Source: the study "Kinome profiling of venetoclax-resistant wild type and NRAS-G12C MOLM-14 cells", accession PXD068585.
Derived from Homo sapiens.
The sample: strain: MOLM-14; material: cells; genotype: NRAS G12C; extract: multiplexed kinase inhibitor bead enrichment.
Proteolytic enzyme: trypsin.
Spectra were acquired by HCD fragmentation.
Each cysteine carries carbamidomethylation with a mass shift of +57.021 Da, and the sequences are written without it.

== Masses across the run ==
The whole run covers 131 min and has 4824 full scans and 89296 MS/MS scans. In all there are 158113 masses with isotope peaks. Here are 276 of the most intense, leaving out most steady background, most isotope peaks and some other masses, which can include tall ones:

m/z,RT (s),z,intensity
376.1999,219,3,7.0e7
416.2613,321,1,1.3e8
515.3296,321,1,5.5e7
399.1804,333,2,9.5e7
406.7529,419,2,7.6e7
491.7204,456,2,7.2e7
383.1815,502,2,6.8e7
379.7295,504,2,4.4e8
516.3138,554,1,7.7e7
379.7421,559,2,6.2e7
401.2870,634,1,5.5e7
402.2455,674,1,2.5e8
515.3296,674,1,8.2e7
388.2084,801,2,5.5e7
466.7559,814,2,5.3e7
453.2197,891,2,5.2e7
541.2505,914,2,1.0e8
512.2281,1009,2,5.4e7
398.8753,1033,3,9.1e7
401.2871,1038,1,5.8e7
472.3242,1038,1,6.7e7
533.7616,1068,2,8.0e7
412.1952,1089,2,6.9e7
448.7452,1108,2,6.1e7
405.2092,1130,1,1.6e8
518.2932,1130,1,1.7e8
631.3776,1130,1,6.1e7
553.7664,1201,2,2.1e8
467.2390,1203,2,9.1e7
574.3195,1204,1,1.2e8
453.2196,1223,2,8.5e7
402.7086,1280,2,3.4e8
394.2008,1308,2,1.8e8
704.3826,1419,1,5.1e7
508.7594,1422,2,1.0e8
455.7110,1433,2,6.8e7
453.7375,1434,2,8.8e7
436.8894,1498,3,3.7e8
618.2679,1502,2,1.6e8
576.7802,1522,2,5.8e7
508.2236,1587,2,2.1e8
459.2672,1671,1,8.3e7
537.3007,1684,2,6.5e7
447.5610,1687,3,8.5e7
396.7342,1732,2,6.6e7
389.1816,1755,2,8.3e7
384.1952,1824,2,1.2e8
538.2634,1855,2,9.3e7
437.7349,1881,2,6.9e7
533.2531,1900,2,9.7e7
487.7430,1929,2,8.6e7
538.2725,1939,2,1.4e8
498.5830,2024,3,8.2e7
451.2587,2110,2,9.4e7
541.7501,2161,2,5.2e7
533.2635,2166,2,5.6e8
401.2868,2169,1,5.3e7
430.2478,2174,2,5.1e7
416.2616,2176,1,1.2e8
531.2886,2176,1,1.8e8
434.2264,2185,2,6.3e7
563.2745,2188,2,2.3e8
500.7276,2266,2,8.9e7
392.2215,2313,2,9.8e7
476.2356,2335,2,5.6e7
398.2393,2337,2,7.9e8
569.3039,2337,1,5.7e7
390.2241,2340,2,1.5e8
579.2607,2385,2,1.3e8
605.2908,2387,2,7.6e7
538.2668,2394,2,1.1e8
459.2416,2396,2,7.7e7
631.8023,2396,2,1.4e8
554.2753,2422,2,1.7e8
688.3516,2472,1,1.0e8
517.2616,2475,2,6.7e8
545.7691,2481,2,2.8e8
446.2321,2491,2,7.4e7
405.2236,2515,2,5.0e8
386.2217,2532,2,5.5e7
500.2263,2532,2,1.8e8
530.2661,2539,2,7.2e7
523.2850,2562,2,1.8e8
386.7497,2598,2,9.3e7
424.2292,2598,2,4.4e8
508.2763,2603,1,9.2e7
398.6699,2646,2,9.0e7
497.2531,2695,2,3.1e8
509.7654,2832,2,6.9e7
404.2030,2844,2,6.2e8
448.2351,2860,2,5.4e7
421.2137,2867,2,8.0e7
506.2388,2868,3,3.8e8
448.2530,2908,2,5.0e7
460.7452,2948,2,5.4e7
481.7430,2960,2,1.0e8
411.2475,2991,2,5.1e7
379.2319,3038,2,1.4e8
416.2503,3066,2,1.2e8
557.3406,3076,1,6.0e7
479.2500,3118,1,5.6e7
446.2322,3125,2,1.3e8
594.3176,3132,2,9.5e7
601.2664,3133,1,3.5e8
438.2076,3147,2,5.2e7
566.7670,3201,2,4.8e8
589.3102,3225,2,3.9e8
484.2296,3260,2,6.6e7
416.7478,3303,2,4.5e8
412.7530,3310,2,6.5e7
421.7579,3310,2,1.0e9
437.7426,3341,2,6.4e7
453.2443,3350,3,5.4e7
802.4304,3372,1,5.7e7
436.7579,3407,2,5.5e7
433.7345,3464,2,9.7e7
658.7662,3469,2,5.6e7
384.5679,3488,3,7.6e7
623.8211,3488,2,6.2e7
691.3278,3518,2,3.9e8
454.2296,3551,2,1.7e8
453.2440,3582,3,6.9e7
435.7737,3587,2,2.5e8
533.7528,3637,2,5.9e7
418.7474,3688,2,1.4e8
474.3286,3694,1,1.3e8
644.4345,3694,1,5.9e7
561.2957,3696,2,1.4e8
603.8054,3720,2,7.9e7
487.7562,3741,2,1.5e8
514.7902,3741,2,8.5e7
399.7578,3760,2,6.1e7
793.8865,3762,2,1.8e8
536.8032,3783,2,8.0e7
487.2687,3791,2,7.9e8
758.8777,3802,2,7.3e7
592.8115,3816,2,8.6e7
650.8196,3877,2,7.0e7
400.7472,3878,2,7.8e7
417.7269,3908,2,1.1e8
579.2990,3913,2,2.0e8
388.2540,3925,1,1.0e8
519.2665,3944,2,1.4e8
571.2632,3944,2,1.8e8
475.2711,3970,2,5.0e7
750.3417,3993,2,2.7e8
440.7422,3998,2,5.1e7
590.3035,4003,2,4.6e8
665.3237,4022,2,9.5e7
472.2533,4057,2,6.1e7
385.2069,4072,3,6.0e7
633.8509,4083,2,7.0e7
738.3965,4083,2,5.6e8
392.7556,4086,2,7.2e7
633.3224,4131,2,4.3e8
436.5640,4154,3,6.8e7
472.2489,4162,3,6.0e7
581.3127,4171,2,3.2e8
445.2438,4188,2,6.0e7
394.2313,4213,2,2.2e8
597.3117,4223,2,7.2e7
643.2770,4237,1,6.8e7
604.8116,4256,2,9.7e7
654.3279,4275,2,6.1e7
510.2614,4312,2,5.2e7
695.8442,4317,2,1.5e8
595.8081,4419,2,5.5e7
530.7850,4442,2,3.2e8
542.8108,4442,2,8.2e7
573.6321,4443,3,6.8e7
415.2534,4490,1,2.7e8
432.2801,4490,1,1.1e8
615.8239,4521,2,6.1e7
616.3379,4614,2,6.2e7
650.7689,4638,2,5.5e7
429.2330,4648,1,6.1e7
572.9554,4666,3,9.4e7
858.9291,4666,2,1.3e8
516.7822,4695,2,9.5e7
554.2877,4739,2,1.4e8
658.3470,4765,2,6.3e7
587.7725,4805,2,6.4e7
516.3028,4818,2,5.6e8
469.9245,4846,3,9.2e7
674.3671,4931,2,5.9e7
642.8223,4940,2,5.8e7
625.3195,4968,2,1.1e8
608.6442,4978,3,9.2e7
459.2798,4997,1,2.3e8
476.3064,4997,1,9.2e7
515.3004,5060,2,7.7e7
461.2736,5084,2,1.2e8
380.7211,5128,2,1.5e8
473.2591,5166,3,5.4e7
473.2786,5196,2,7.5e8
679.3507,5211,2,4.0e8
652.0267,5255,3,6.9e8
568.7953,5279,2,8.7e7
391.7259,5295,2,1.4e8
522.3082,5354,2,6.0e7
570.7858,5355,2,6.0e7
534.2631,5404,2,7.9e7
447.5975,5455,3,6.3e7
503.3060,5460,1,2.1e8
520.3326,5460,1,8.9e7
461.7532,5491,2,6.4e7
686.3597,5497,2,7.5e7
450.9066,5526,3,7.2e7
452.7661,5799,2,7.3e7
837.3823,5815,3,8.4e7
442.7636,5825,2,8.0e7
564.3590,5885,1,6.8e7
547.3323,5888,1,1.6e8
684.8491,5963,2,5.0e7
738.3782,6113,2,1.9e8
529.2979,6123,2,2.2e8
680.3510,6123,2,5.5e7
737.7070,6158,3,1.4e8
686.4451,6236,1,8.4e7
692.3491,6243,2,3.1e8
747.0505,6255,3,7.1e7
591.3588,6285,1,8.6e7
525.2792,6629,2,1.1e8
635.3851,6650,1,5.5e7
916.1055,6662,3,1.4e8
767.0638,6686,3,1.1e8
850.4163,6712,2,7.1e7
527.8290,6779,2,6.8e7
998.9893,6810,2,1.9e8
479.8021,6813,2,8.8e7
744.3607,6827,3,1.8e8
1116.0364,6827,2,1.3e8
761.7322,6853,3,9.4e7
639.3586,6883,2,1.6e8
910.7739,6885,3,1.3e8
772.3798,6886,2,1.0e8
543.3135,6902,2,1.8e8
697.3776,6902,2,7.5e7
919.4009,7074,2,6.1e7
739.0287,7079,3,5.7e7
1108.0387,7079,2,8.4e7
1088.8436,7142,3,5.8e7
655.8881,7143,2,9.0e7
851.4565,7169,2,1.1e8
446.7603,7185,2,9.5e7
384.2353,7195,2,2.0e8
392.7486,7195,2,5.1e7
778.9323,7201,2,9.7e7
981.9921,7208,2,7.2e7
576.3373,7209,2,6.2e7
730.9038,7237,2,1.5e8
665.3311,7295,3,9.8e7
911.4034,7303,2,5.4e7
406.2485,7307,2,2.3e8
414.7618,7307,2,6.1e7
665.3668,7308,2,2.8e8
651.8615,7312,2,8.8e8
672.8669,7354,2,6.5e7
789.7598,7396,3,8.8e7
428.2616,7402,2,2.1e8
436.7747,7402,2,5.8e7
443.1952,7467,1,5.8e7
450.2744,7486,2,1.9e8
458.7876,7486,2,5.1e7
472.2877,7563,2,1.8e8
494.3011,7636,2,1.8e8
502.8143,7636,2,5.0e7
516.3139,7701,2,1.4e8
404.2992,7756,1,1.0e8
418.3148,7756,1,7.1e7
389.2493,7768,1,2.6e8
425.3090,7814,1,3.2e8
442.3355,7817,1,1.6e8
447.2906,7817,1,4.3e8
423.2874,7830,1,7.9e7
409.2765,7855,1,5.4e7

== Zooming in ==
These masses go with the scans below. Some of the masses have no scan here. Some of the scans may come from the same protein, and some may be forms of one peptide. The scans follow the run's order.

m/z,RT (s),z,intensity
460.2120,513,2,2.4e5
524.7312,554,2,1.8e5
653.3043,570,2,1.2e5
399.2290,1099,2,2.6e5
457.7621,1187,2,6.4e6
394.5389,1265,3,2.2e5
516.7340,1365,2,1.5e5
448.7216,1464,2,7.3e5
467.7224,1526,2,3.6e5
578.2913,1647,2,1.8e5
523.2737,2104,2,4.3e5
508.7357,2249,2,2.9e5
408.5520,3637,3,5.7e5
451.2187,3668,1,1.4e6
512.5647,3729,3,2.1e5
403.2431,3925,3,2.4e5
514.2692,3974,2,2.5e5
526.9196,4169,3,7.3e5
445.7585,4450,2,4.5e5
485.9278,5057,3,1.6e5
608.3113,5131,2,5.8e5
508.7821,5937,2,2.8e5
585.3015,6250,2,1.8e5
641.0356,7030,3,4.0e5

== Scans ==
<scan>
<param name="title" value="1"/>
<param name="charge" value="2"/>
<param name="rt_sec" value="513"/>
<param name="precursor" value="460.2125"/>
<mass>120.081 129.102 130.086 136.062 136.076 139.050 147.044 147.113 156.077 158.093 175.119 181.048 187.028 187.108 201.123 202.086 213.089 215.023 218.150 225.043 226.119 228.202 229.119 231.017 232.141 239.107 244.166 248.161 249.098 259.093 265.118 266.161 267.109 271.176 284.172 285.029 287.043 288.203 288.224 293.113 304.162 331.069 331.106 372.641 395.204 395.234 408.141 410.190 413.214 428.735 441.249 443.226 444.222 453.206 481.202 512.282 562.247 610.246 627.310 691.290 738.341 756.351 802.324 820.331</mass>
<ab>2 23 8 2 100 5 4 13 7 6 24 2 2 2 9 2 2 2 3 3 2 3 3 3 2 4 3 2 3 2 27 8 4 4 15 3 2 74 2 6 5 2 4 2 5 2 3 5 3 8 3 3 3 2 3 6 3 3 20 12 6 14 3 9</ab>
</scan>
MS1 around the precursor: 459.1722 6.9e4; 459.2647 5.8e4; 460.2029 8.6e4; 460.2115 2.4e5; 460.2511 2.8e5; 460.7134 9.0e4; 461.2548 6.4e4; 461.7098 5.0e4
Proposed peptide: YEDVEHK
Posterior probability: 0.99
Ion assignments:
129.102,y1-H2O
130.086,y1-NH3
136.076,Y immonium
147.113,y1
201.123,int VE-CO
229.119,int VE
249.098,int EH-H2O
265.118,a2
266.161,y2-H2O
267.109,int EH
284.172,y2
293.113,b2
395.204,y3-H2O
408.141,b3
413.214,y3
481.202,int DVEH
512.282,y4
627.310,y5
738.341,y6-H2O
756.351,y6

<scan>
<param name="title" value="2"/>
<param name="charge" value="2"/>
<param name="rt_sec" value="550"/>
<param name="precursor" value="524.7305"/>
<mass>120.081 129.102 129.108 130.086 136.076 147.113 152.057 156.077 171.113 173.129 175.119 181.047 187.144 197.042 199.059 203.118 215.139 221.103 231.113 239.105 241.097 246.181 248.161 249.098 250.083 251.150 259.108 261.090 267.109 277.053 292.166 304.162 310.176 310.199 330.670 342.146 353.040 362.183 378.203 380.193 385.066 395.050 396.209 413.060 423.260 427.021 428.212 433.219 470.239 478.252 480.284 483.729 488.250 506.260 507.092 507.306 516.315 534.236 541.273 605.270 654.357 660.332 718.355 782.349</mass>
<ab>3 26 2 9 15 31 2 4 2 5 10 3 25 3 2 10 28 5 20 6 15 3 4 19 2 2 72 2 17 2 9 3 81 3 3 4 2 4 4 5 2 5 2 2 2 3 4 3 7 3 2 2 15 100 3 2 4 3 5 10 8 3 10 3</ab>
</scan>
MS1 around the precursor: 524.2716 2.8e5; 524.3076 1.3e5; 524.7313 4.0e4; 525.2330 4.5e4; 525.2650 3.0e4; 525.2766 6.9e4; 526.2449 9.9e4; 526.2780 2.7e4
Proposed peptide: EHLAM[+15.9949]M[+15.9949]ER
Posterior probability: 0.90
Ion assignments:
175.119,y1
249.098,b2-H2O
267.109,b2
304.162,y2
362.183,b3-H2O
380.193,b3
433.219,b4-H2O
534.236,y4-CH4SO
605.270,y5-CH4SO
718.355,y6-CH4SO
782.349,y6

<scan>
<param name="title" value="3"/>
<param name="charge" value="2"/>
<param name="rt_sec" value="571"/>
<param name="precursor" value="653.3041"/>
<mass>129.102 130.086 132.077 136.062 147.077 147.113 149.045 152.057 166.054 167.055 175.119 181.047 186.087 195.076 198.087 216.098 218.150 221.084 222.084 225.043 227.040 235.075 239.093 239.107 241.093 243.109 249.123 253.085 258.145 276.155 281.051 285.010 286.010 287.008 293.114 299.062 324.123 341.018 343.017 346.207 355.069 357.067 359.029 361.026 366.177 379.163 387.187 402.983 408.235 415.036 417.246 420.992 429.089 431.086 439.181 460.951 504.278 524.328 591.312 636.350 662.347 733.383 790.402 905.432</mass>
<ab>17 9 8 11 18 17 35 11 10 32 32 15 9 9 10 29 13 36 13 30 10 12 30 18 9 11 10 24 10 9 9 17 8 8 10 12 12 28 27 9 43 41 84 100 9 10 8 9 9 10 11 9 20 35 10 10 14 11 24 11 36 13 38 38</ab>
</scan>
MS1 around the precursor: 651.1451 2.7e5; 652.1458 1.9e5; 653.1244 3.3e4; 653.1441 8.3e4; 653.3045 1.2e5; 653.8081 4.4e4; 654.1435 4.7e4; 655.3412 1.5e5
Proposed peptide: ASGGQDGAASSAGAAK
Posterior probability: 0.99
Ion assignments:
129.102,y1-H2O
130.086,y1-NH3
147.113,y1
198.087,b3-H2O
216.098,b3
218.150,y2
243.109,int GGQ
346.207,y4
417.246,y5
504.278,y6
591.312,y7
662.347,y8
733.383,y9
790.402,y10
905.432,y11

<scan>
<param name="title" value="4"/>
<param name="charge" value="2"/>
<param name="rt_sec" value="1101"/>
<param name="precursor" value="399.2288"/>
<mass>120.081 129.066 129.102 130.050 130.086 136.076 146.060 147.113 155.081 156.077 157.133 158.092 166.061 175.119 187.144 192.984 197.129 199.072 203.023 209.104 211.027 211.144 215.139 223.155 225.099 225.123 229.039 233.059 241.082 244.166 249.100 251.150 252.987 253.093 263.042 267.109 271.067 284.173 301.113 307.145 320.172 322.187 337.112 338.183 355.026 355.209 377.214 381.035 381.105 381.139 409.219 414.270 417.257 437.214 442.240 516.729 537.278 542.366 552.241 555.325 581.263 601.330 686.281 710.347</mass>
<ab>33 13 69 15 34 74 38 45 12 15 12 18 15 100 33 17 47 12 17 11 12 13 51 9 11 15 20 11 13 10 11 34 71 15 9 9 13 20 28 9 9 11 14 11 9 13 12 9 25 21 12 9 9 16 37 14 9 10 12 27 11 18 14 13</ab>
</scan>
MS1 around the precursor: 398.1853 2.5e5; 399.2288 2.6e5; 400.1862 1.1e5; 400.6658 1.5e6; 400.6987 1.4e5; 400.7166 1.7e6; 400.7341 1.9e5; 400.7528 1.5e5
Proposed peptide: ELLSAHK
Posterior probability: 0.99
Ion assignments:
129.102,y1-H2O
130.086,y1-NH3
147.113,y1
215.139,a2
225.123,b2-H2O
284.173,y2
338.183,y3-NH3
355.209,y3
442.240,y4
555.325,y5

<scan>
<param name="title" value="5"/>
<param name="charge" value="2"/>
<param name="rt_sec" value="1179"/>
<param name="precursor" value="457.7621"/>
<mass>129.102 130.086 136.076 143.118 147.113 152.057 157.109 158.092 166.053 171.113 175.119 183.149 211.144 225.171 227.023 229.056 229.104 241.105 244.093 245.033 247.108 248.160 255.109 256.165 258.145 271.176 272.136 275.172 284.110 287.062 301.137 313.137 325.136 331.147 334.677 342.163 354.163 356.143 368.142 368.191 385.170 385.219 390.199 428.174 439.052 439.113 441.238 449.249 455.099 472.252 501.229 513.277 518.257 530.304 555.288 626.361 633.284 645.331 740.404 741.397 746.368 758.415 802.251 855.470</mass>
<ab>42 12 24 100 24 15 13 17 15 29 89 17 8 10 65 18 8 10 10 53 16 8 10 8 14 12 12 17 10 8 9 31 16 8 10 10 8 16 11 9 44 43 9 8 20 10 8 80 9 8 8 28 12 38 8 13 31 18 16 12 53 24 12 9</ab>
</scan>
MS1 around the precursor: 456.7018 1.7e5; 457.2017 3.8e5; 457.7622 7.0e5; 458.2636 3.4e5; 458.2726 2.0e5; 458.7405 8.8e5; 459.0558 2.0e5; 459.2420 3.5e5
Proposed peptide: RIDQLNR
Posterior probability: 0.90
Ion assignments:
157.109,y1-H2O
158.092,y1-NH3
175.119,y1
272.136,y2-NH3
368.191,b3-NH3
385.219,b3
449.249,precursor-NH3++
513.277,b4
530.304,y4
626.361,b5
645.331,y5
740.404,b6
758.415,y6

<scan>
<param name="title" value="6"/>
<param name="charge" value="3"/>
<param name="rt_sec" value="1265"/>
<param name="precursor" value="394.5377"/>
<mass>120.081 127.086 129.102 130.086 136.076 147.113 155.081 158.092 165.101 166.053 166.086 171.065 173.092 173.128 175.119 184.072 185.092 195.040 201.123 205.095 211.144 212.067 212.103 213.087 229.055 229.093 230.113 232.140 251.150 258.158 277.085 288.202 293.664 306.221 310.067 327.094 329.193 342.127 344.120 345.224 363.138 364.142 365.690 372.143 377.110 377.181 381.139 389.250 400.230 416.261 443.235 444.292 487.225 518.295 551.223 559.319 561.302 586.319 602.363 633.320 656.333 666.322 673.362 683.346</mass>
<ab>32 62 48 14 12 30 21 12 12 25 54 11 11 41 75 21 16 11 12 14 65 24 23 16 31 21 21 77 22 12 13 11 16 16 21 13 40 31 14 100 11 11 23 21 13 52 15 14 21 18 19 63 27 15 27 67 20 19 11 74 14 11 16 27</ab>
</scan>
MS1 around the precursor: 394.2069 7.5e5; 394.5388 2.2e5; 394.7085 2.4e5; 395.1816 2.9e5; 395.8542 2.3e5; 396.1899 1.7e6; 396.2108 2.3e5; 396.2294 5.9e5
Proposed peptide: HLSVSSQNPGR
Posterior probability: 0.90
Ion assignments:
158.092,y1-NH3
165.101,y3++
175.119,y1
232.140,y2
251.150,b2
329.193,y3
443.235,y4
Probable co-eluting peptide: NNDVIGR, charge 2, m/z 394.21; its peaks: b2 229.093, b3 344.120, y3 345.224, y4 444.292, y5 559.319, y6 673.362

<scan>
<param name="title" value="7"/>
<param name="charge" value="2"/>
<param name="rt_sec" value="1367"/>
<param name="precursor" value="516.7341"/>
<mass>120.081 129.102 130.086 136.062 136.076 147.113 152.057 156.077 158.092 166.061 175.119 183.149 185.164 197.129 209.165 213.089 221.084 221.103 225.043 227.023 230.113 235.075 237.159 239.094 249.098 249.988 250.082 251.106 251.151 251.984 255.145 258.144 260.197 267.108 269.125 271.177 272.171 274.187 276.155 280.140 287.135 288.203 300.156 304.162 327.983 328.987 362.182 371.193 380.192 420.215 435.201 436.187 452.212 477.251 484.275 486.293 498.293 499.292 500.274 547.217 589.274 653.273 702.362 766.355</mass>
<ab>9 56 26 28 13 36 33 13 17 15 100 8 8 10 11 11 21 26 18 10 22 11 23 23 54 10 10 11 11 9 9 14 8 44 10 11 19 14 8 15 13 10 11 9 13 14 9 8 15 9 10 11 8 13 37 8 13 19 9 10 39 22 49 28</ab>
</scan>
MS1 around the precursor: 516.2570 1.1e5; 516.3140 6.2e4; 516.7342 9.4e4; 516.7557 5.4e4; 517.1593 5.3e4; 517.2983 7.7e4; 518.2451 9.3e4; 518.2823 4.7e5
Compared with scan 2, this peptide measures about 15.99 Da lighter. Recurring here: scan 2's b2, b3, y1 and y2. Moved by the same mass: scan 2's y6 to 766.355.
Proposed peptide: EHLAM[+15.9949]MER
Posterior probability: 0.95
Ion assignments:
158.092,y1-NH3
175.119,y1
249.098,b2-H2O
267.108,b2
287.135,y2-NH3
304.162,y2
362.182,b3-H2O
380.192,b3
420.215,y7-CH4SO++
435.201,y3
452.212,y7++
589.274,y5-CH4SO
653.273,y5
702.362,y6-CH4SO
766.355,y6

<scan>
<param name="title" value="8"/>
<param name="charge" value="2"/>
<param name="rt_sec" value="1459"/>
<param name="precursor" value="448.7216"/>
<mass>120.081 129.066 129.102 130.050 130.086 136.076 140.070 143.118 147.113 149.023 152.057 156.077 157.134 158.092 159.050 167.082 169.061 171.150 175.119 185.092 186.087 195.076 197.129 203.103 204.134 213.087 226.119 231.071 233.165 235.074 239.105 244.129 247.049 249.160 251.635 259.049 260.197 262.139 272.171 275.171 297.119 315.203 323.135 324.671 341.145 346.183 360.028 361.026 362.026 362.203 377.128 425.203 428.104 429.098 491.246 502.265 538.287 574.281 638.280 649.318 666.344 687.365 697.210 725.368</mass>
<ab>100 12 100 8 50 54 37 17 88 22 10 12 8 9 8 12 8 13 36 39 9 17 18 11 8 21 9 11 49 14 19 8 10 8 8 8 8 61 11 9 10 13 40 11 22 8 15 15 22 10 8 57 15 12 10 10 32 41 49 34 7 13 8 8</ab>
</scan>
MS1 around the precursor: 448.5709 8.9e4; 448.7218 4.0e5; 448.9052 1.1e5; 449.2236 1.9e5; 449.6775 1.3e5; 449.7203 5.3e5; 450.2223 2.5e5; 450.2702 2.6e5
Proposed peptide: ETQLYDK
Posterior probability: 0.99
Ion assignments:
129.102,y1-H2O
130.086,y1-NH3
136.076,Y immonium
147.113,y1
203.103,a2
213.087,b2-H2O
244.129,y2-H2O
262.139,y2
324.671,y5-H2O++
341.145,b3-H2O
425.203,y3
538.287,y4
649.318,y5-NH3
666.344,y5
Probable co-eluting peptide: FIM[+15.9949]ESGAK, charge 2, m/z 449.72; its peaks: y3 275.171, y4 362.203, y5 491.246, y6 638.280

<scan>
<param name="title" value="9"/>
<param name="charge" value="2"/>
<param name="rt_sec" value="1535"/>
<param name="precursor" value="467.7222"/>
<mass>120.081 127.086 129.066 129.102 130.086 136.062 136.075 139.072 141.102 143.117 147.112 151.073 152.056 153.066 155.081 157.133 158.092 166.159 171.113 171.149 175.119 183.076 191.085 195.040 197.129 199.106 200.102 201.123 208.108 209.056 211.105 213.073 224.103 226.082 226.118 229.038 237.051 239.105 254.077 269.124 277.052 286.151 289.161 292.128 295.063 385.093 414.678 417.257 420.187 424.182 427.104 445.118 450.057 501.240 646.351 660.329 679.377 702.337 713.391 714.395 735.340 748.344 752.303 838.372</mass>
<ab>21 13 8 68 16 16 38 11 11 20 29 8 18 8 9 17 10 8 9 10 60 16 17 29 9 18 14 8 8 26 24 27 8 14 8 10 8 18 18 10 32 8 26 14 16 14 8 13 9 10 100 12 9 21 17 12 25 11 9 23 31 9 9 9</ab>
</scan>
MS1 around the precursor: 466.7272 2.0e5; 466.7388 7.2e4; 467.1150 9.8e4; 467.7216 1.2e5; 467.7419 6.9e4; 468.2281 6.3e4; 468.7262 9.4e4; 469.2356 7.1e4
Proposed peptide: AQSFPDNR
Posterior probability: 0.95
Ion assignments:
120.081,F immonium
158.092,y1-NH3
175.119,y1
183.076,b2-NH3
200.102,b2
269.124,b3-H2O
289.161,y2
501.240,y4
735.340,y6

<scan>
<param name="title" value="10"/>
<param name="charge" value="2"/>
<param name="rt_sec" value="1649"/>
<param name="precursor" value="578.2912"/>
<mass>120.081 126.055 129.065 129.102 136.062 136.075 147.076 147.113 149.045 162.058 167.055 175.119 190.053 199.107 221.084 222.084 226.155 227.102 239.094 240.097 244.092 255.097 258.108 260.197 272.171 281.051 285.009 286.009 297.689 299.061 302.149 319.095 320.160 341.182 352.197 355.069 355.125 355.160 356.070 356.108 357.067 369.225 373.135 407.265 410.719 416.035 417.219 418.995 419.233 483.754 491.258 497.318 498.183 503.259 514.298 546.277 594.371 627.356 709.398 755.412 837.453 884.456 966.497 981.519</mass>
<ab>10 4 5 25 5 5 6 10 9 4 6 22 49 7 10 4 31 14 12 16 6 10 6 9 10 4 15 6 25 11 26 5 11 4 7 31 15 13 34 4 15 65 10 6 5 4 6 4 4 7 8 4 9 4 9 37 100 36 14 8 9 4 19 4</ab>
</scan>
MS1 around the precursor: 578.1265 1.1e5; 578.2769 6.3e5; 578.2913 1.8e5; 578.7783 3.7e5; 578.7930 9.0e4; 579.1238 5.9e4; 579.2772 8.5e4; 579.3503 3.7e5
Proposed peptide: SSPEQPIGQGR
Posterior probability: 0.90
Ion assignments:
147.076,a2
175.119,y1
417.219,y4
491.258,y9++
627.356,y6
755.412,y7
884.456,y8

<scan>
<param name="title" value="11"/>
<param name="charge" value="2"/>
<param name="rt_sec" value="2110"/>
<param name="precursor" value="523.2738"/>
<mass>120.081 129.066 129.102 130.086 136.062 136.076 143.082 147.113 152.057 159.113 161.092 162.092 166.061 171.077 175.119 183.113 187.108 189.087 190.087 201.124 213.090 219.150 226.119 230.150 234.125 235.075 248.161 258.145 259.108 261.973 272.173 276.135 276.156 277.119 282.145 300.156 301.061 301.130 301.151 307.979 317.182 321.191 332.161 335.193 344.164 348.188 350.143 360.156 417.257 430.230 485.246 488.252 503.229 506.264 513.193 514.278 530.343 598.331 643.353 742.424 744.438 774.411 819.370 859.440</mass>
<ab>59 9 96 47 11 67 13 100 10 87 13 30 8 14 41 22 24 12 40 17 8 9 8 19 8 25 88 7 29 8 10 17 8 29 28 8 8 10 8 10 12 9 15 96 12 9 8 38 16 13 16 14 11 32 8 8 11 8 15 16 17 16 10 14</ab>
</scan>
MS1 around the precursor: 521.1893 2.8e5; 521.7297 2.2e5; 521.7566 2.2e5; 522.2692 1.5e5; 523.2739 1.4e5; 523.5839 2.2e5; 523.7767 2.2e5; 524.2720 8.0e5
Proposed peptide: SVNFLHSNK
Posterior probability: 0.99
Ion assignments:
120.081,F immonium
129.102,y1-H2O
130.086,y1-NH3
147.113,y1
159.113,a2
187.108,b2
234.125,y4-H2O++
301.151,b3
348.188,y3
485.246,y4
598.331,y5
859.440,y7

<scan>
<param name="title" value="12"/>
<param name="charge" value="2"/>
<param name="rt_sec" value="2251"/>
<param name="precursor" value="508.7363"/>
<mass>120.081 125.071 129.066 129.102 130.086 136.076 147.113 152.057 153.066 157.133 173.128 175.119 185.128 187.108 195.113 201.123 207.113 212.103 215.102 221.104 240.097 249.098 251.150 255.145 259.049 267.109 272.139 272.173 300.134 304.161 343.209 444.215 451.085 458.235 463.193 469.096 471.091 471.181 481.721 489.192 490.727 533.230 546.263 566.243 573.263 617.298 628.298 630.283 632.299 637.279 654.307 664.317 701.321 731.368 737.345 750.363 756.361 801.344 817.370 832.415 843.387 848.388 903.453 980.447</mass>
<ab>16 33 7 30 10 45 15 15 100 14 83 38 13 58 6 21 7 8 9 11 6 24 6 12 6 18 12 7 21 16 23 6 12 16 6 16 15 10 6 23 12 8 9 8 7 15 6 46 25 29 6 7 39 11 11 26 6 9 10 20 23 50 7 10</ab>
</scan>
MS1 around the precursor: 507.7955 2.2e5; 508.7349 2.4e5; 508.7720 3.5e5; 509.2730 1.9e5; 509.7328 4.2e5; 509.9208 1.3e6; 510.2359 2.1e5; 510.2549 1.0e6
Compared with scan 7, this peptide measures about 16.00 Da lighter. Recurring here: that scan's b2, y1 and y2. Moved by the same mass, divided by the ion's charge: scan 7's y5 to 637.279, y6 to 750.363, y7++ to 444.215.
Proposed peptide: EHLAMMER
Posterior probability: 0.90
Ion assignments:
175.119,y1
249.098,b2-H2O
267.109,b2
304.161,y2
444.215,y7++
566.243,y4
637.279,y5
750.363,y6
Probable co-eluting peptide: LATVVNDER, charge 2, m/z 508.77; its peaks: b2 185.128, y4 533.230, y5 632.299, y6 731.368, y7 832.415, y8 903.453

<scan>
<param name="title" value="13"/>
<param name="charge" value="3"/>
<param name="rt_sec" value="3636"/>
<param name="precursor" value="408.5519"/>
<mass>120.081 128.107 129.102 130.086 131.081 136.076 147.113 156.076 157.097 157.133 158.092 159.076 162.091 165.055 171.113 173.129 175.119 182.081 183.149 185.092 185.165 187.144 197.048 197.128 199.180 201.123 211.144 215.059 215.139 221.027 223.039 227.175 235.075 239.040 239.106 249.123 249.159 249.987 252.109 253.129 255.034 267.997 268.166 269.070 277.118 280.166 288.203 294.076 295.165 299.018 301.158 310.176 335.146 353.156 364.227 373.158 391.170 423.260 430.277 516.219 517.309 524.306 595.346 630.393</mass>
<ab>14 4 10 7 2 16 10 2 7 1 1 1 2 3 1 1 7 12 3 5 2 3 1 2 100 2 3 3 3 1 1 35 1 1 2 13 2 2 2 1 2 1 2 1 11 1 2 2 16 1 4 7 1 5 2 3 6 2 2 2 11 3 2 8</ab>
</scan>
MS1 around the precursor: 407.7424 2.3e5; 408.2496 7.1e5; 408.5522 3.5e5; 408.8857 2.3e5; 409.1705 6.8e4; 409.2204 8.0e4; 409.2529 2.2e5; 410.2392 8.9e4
Proposed peptide: TNHYLATLYK
Posterior probability: 0.90
Ion assignments:
129.102,y1-H2O
130.086,y1-NH3
136.076,Y immonium
147.113,y1
310.176,y2
335.146,b3-H2O
353.156,b3
423.260,y3
516.219,b4
524.306,y4
595.346,y5

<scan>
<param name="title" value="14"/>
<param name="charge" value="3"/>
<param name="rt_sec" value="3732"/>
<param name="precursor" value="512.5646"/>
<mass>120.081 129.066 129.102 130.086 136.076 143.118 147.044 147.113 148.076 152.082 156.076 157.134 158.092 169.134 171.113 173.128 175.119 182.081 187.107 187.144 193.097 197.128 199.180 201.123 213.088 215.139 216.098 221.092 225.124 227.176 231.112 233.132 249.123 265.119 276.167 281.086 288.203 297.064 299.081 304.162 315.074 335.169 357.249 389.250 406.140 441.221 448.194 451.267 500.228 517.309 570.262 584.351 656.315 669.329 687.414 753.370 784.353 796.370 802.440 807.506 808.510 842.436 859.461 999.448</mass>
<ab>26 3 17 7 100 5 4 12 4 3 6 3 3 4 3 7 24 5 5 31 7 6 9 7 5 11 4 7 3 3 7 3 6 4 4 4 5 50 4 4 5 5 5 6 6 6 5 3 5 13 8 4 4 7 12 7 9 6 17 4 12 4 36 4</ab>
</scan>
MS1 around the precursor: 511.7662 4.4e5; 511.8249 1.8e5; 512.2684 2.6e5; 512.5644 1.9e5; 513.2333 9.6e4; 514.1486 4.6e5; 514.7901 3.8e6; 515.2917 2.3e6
Proposed peptide: EFM[+15.9949]LSQDVEHER
Posterior probability: 0.99
Ion assignments:
120.081,F immonium
158.092,y1-NH3
175.119,y1
249.123,a2
304.162,y2
335.169,y5++
406.140,b3-H2O
441.221,y3
448.194,y7-NH3++
500.228,y8++
570.262,y4
669.329,y5
784.353,y6
999.448,y8

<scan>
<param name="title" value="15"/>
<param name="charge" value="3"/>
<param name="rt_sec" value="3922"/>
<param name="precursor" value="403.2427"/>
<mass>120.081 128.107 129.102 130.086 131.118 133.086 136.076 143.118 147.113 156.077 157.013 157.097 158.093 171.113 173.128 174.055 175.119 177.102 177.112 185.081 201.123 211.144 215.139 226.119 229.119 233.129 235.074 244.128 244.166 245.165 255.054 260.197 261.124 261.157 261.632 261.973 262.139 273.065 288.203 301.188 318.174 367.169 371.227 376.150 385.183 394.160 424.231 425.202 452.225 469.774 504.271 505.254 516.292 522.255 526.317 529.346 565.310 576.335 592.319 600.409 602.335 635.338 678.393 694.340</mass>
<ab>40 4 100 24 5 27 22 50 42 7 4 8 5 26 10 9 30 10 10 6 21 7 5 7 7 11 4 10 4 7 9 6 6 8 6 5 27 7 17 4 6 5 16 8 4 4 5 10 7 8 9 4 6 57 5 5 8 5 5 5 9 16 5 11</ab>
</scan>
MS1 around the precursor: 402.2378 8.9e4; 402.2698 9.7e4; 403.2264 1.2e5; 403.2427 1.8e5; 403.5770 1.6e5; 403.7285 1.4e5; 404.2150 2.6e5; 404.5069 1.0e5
Proposed peptide: GVISNHLILNK
Posterior probability: 0.99
Ion assignments:
129.102,a2
130.086,y1-NH3
147.113,y1
157.097,b2
244.128,y2-NH3
244.166,y4++
261.157,y2
452.225,int ISNH
469.774,y8++
526.317,y9++
600.409,y5

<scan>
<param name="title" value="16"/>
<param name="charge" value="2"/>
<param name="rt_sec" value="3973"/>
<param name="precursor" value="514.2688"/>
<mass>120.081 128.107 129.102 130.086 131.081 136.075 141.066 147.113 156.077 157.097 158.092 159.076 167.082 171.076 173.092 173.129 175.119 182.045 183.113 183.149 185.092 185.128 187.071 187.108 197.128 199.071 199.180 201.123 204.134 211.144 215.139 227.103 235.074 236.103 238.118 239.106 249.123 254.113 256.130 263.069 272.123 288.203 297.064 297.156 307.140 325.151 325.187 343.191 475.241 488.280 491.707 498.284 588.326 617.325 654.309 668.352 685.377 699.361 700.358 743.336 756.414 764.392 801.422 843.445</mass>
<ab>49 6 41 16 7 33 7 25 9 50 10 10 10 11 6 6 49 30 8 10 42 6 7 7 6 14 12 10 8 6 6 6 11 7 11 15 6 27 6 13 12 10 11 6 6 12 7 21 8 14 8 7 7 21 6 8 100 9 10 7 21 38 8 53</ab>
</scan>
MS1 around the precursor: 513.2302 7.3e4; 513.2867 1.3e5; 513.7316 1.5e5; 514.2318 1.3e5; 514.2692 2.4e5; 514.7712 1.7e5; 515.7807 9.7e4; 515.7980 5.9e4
Proposed peptide: SPSAPINWR
Posterior probability: 0.99
Ion assignments:
131.081,int SA-CO
141.066,int SA-H2O
157.097,a2
158.092,y1-NH3
159.076,int SA
167.082,b2-H2O
175.119,y1
183.149,int PI-CO
185.092,b2
211.144,int PI
238.118,int PSA-H2O
254.113,b3-H2O
256.130,int PSA
272.123,b3
325.151,b4-H2O
325.187,int PIN
343.191,y5++
475.241,y3
588.326,y4
668.352,y5-NH3
685.377,y5
756.414,y6
843.445,y7

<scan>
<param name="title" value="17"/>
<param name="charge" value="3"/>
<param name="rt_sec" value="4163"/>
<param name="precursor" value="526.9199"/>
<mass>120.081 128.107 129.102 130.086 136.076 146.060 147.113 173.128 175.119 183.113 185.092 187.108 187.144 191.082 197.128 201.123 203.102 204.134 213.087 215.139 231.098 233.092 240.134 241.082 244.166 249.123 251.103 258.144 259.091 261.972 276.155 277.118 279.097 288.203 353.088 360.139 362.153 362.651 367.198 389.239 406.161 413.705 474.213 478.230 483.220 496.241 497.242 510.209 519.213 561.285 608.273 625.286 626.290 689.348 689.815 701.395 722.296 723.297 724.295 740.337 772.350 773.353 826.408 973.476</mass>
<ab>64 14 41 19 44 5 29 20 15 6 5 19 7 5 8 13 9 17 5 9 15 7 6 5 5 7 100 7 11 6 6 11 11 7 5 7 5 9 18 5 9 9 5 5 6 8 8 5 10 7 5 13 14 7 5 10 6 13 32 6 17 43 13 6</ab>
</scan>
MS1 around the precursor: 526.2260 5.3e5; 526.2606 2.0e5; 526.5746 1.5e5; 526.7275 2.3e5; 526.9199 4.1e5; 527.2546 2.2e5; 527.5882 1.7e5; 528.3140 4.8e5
Proposed peptide: VTEEFFHQGDIEK
Posterior probability: 0.99
Ion assignments:
120.081,F immonium
129.102,y1-H2O
130.086,y1-NH3
147.113,y1
173.128,a2
183.113,b2-H2O
201.123,b2
258.144,y2-H2O
276.155,y2
360.139,int TEE
389.239,y3
406.161,int EEF
413.705,y7++
478.230,y8-H2O++
561.285,y5
625.286,y10++
689.348,y6
689.815,y11++
740.337,y12++
826.408,y7
973.476,y8

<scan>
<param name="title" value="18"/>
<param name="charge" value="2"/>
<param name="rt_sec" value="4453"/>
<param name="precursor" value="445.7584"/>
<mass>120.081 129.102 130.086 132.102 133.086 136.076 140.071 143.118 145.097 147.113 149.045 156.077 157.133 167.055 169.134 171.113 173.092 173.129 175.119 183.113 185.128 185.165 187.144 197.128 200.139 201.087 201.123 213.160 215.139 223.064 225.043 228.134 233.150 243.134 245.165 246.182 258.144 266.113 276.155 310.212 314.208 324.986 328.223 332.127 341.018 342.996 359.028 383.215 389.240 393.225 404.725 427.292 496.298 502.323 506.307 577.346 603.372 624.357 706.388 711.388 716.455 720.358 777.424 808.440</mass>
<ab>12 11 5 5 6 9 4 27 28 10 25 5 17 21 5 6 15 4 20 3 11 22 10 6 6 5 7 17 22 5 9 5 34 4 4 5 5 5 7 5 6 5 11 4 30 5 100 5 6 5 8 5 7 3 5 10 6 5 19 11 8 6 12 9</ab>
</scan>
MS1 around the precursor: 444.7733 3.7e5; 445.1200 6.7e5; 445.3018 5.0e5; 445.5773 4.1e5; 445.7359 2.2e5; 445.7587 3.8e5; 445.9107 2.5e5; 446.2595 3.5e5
Proposed peptide: LAEALAFR
Posterior probability: 0.99
Ion assignments:
120.081,F immonium
157.133,a2
175.119,y1
185.128,b2
393.225,y3
506.307,y4
577.346,y5
706.388,y6
777.424,y7

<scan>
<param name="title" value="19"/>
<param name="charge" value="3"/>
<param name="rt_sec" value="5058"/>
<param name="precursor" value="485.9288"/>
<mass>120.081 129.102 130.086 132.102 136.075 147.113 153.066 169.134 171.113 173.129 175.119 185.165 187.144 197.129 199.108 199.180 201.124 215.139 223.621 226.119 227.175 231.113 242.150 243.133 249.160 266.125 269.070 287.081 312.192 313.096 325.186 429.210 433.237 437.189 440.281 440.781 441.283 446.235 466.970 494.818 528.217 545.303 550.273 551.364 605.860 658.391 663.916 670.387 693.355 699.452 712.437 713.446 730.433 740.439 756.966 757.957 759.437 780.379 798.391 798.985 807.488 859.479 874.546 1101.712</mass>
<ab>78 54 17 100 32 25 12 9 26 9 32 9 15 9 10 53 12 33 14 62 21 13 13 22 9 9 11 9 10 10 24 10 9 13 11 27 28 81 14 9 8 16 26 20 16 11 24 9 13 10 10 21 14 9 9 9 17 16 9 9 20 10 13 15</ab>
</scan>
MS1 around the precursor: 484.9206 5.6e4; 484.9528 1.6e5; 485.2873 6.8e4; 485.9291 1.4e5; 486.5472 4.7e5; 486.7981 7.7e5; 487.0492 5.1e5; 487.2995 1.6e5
Proposed peptide: HQGNLFTLVPSSR
Posterior probability: 0.99
Ion assignments:
120.081,F immonium
175.119,y1
223.621,y4++
266.125,b2
429.210,y4-NH3
437.189,b4
446.235,y4
545.303,y5
550.273,b5
658.391,y6
759.437,y7
780.379,b7-H2O
798.391,b7

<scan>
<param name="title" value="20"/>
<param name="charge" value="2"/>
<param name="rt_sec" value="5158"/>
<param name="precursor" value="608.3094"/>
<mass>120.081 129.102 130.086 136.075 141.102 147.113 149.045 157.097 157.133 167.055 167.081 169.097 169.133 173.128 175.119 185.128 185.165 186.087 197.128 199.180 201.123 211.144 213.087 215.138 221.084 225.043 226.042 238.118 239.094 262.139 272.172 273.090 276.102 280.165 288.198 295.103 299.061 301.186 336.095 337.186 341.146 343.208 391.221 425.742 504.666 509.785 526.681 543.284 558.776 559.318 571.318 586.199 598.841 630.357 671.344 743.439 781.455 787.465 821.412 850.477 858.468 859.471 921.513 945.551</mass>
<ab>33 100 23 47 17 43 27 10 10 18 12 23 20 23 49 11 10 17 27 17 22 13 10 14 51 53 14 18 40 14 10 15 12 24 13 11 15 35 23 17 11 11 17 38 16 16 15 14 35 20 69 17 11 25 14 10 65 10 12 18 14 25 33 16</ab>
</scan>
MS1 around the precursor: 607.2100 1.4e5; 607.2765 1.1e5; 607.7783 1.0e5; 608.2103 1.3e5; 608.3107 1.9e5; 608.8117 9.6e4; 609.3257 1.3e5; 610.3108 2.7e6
Proposed peptide: not identified

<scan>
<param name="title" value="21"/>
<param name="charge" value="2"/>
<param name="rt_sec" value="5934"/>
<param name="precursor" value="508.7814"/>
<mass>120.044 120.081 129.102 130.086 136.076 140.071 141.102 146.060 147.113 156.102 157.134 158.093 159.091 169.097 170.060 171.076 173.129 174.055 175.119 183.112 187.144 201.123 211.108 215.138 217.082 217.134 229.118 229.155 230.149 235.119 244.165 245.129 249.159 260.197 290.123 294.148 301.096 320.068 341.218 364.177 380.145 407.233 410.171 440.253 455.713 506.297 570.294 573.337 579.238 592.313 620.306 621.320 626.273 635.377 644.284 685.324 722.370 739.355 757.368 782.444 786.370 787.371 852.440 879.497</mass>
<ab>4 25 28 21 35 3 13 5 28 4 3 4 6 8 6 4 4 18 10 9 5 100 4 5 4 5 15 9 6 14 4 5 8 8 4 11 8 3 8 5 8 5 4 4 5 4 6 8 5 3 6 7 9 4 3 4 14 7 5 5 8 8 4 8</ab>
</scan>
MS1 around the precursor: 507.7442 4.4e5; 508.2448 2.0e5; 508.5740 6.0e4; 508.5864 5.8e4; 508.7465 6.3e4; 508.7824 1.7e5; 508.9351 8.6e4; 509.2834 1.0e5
Proposed peptide: HPFFDLLK
Posterior probability: 0.99
Ion assignments:
120.081,F immonium
129.102,y1-H2O
130.086,y1-NH3
147.113,y1
235.119,b2
260.197,y2
364.177,b3-H2O
410.171,int FFD
440.253,y7++
620.306,int PFFDL
626.273,b5-H2O
635.377,y5
644.284,b5
739.355,b6-H2O
757.368,b6
782.444,y6
852.440,b7-H2O
879.497,y7

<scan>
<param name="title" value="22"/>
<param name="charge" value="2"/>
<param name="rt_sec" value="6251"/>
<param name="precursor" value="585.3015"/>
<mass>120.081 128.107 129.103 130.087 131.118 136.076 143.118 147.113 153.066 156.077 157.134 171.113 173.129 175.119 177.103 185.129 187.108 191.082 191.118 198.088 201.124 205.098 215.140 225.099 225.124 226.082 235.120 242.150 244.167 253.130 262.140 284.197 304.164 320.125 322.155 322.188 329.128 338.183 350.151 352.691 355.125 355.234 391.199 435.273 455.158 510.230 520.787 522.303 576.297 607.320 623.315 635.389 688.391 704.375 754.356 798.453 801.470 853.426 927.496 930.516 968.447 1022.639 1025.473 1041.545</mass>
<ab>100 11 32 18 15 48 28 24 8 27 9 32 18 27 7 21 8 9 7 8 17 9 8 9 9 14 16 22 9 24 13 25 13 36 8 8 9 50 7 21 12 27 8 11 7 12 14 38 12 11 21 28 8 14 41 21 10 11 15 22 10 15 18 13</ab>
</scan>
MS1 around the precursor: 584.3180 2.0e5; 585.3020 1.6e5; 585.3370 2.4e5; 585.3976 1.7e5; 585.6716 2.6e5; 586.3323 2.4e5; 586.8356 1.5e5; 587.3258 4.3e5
Proposed peptide: QNEYLSLFR
Posterior probability: 0.99
Ion assignments:
120.081,F immonium
136.076,Y immonium
175.119,y1
225.099,b2-H2O
226.082,b2-NH3
322.188,y2
355.125,b3-NH3
435.273,y3
522.303,y4
576.297,precursor-H2O++
635.389,y5
798.453,y6
927.496,y7
1041.545,y8

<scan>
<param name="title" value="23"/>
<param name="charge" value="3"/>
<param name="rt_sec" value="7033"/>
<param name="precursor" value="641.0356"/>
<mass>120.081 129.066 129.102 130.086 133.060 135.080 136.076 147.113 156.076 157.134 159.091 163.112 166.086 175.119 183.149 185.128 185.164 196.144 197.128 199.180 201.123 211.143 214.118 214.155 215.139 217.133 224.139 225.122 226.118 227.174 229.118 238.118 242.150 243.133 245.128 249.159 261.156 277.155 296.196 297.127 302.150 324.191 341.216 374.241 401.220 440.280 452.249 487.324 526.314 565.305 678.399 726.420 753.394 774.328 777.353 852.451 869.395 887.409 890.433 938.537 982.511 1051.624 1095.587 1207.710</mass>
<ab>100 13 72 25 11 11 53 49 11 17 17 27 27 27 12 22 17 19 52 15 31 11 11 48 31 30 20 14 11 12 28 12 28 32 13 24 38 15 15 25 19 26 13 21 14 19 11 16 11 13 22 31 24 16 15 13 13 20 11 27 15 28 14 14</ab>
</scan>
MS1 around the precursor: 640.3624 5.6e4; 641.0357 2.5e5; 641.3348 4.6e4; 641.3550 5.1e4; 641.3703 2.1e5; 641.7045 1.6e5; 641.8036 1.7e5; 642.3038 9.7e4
Compared with scan 15, this peptide measures about 713.38 Da heavier. Recurring here: scan 15's y1, y2 and y9++.
Proposed peptide: QLVEPFGVISNHLILNK
Posterior probability: 0.99
Ion assignments:
120.081,F immonium
129.102,y1-H2O
130.086,y1-NH3
147.113,y1
214.155,a2
224.139,b2-H2O
225.122,b2-NH3
242.150,b2
261.156,y2
302.150,int PFG
324.191,b3-NH3
341.216,b3
374.241,y3
401.220,int PFGV
452.249,b4-H2O
487.324,y4
526.314,y9++
726.420,y13++
753.394,b7-H2O
852.451,b8-H2O
938.537,y8
1051.624,y9
1207.710,y11

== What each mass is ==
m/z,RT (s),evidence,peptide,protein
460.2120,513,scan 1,YEDVEHK,MAP3K3
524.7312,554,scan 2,EHLAM[+15.9949]M[+15.9949]ER,CLK1 (or a close relative)
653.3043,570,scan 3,ASGGQDGAASSAGAAK,URB1
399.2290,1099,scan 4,ELLSAHK,INTS1
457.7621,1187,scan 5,RIDQLNR,-
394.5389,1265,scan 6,HLSVSSQNPGR,MAP3K3
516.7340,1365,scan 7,EHLAM[+15.9949]MER,CLK1 (or a close relative)
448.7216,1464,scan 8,ETQLYDK,MAP3K3
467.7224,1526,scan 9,AQSFPDNR,MAP3K3
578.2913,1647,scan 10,SSPEQPIGQGR,INTS1
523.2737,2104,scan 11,SVNFLHSNK,CLK1
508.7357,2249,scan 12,EHLAMMER,CLK1 (or a close relative)
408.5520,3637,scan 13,TNHYLATLYK,PDE7A
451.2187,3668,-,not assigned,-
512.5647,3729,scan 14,EFM[+15.9949]LSQDVEHER,CLK1
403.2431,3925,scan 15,GVISNHLILNK,MATR3
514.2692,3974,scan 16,SPSAPINWR,MAP3K3
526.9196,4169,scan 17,VTEEFFHQGDIEK,PDE7A
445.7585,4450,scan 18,LAEALAFR,INTS1
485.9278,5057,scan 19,HQGNLFTLVPSSR,MAP3K3
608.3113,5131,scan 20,not assigned,-
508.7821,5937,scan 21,HPFFDLLK,CLK1 (or a close relative)
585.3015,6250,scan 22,QNEYLSLFR,PDE7A
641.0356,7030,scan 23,QLVEPFGVISNHLILNK,MATR3

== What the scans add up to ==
- Scans 1, 6, 8, 9, 16 and 19: 6 peptides of Mitogen-activated protein kinase kinase kinase 3 (MAP3K3, Q99759). These scans cover residues 66-72, 164-174, 248-255, 262-268, 301-313 and 355-363 of its 626 residues.
- Scans 2, 7, 11, 12, 14 and 21: 4 peptides of Dual specificity protein kinase CLK1 (CLK1, P49759). These scans cover residues 275-283, 386-393, 438-449 and 474-481 of its 484 residues. 2 of the peptides could also come from a close relative.
- Scans 4, 10 and 18: 3 peptides of Integrator complex subunit 1 (INTS1, Q8N201). These scans cover residues 429-435, 1326-1336 and 1504-1511 of its 2190 residues.
- Scans 13, 17 and 22: 3 peptides of High affinity 3',5'-cyclic-AMP phosphodiesterase 7A (PDE7A, Q13946). These scans cover residues 267-276, 326-334 and 380-392 of its 482 residues.
- Scans 15 and 23: 2 peptides of Matrin-3 (MATR3, P43243). These scans cover residues 417-433 of its 847 residues.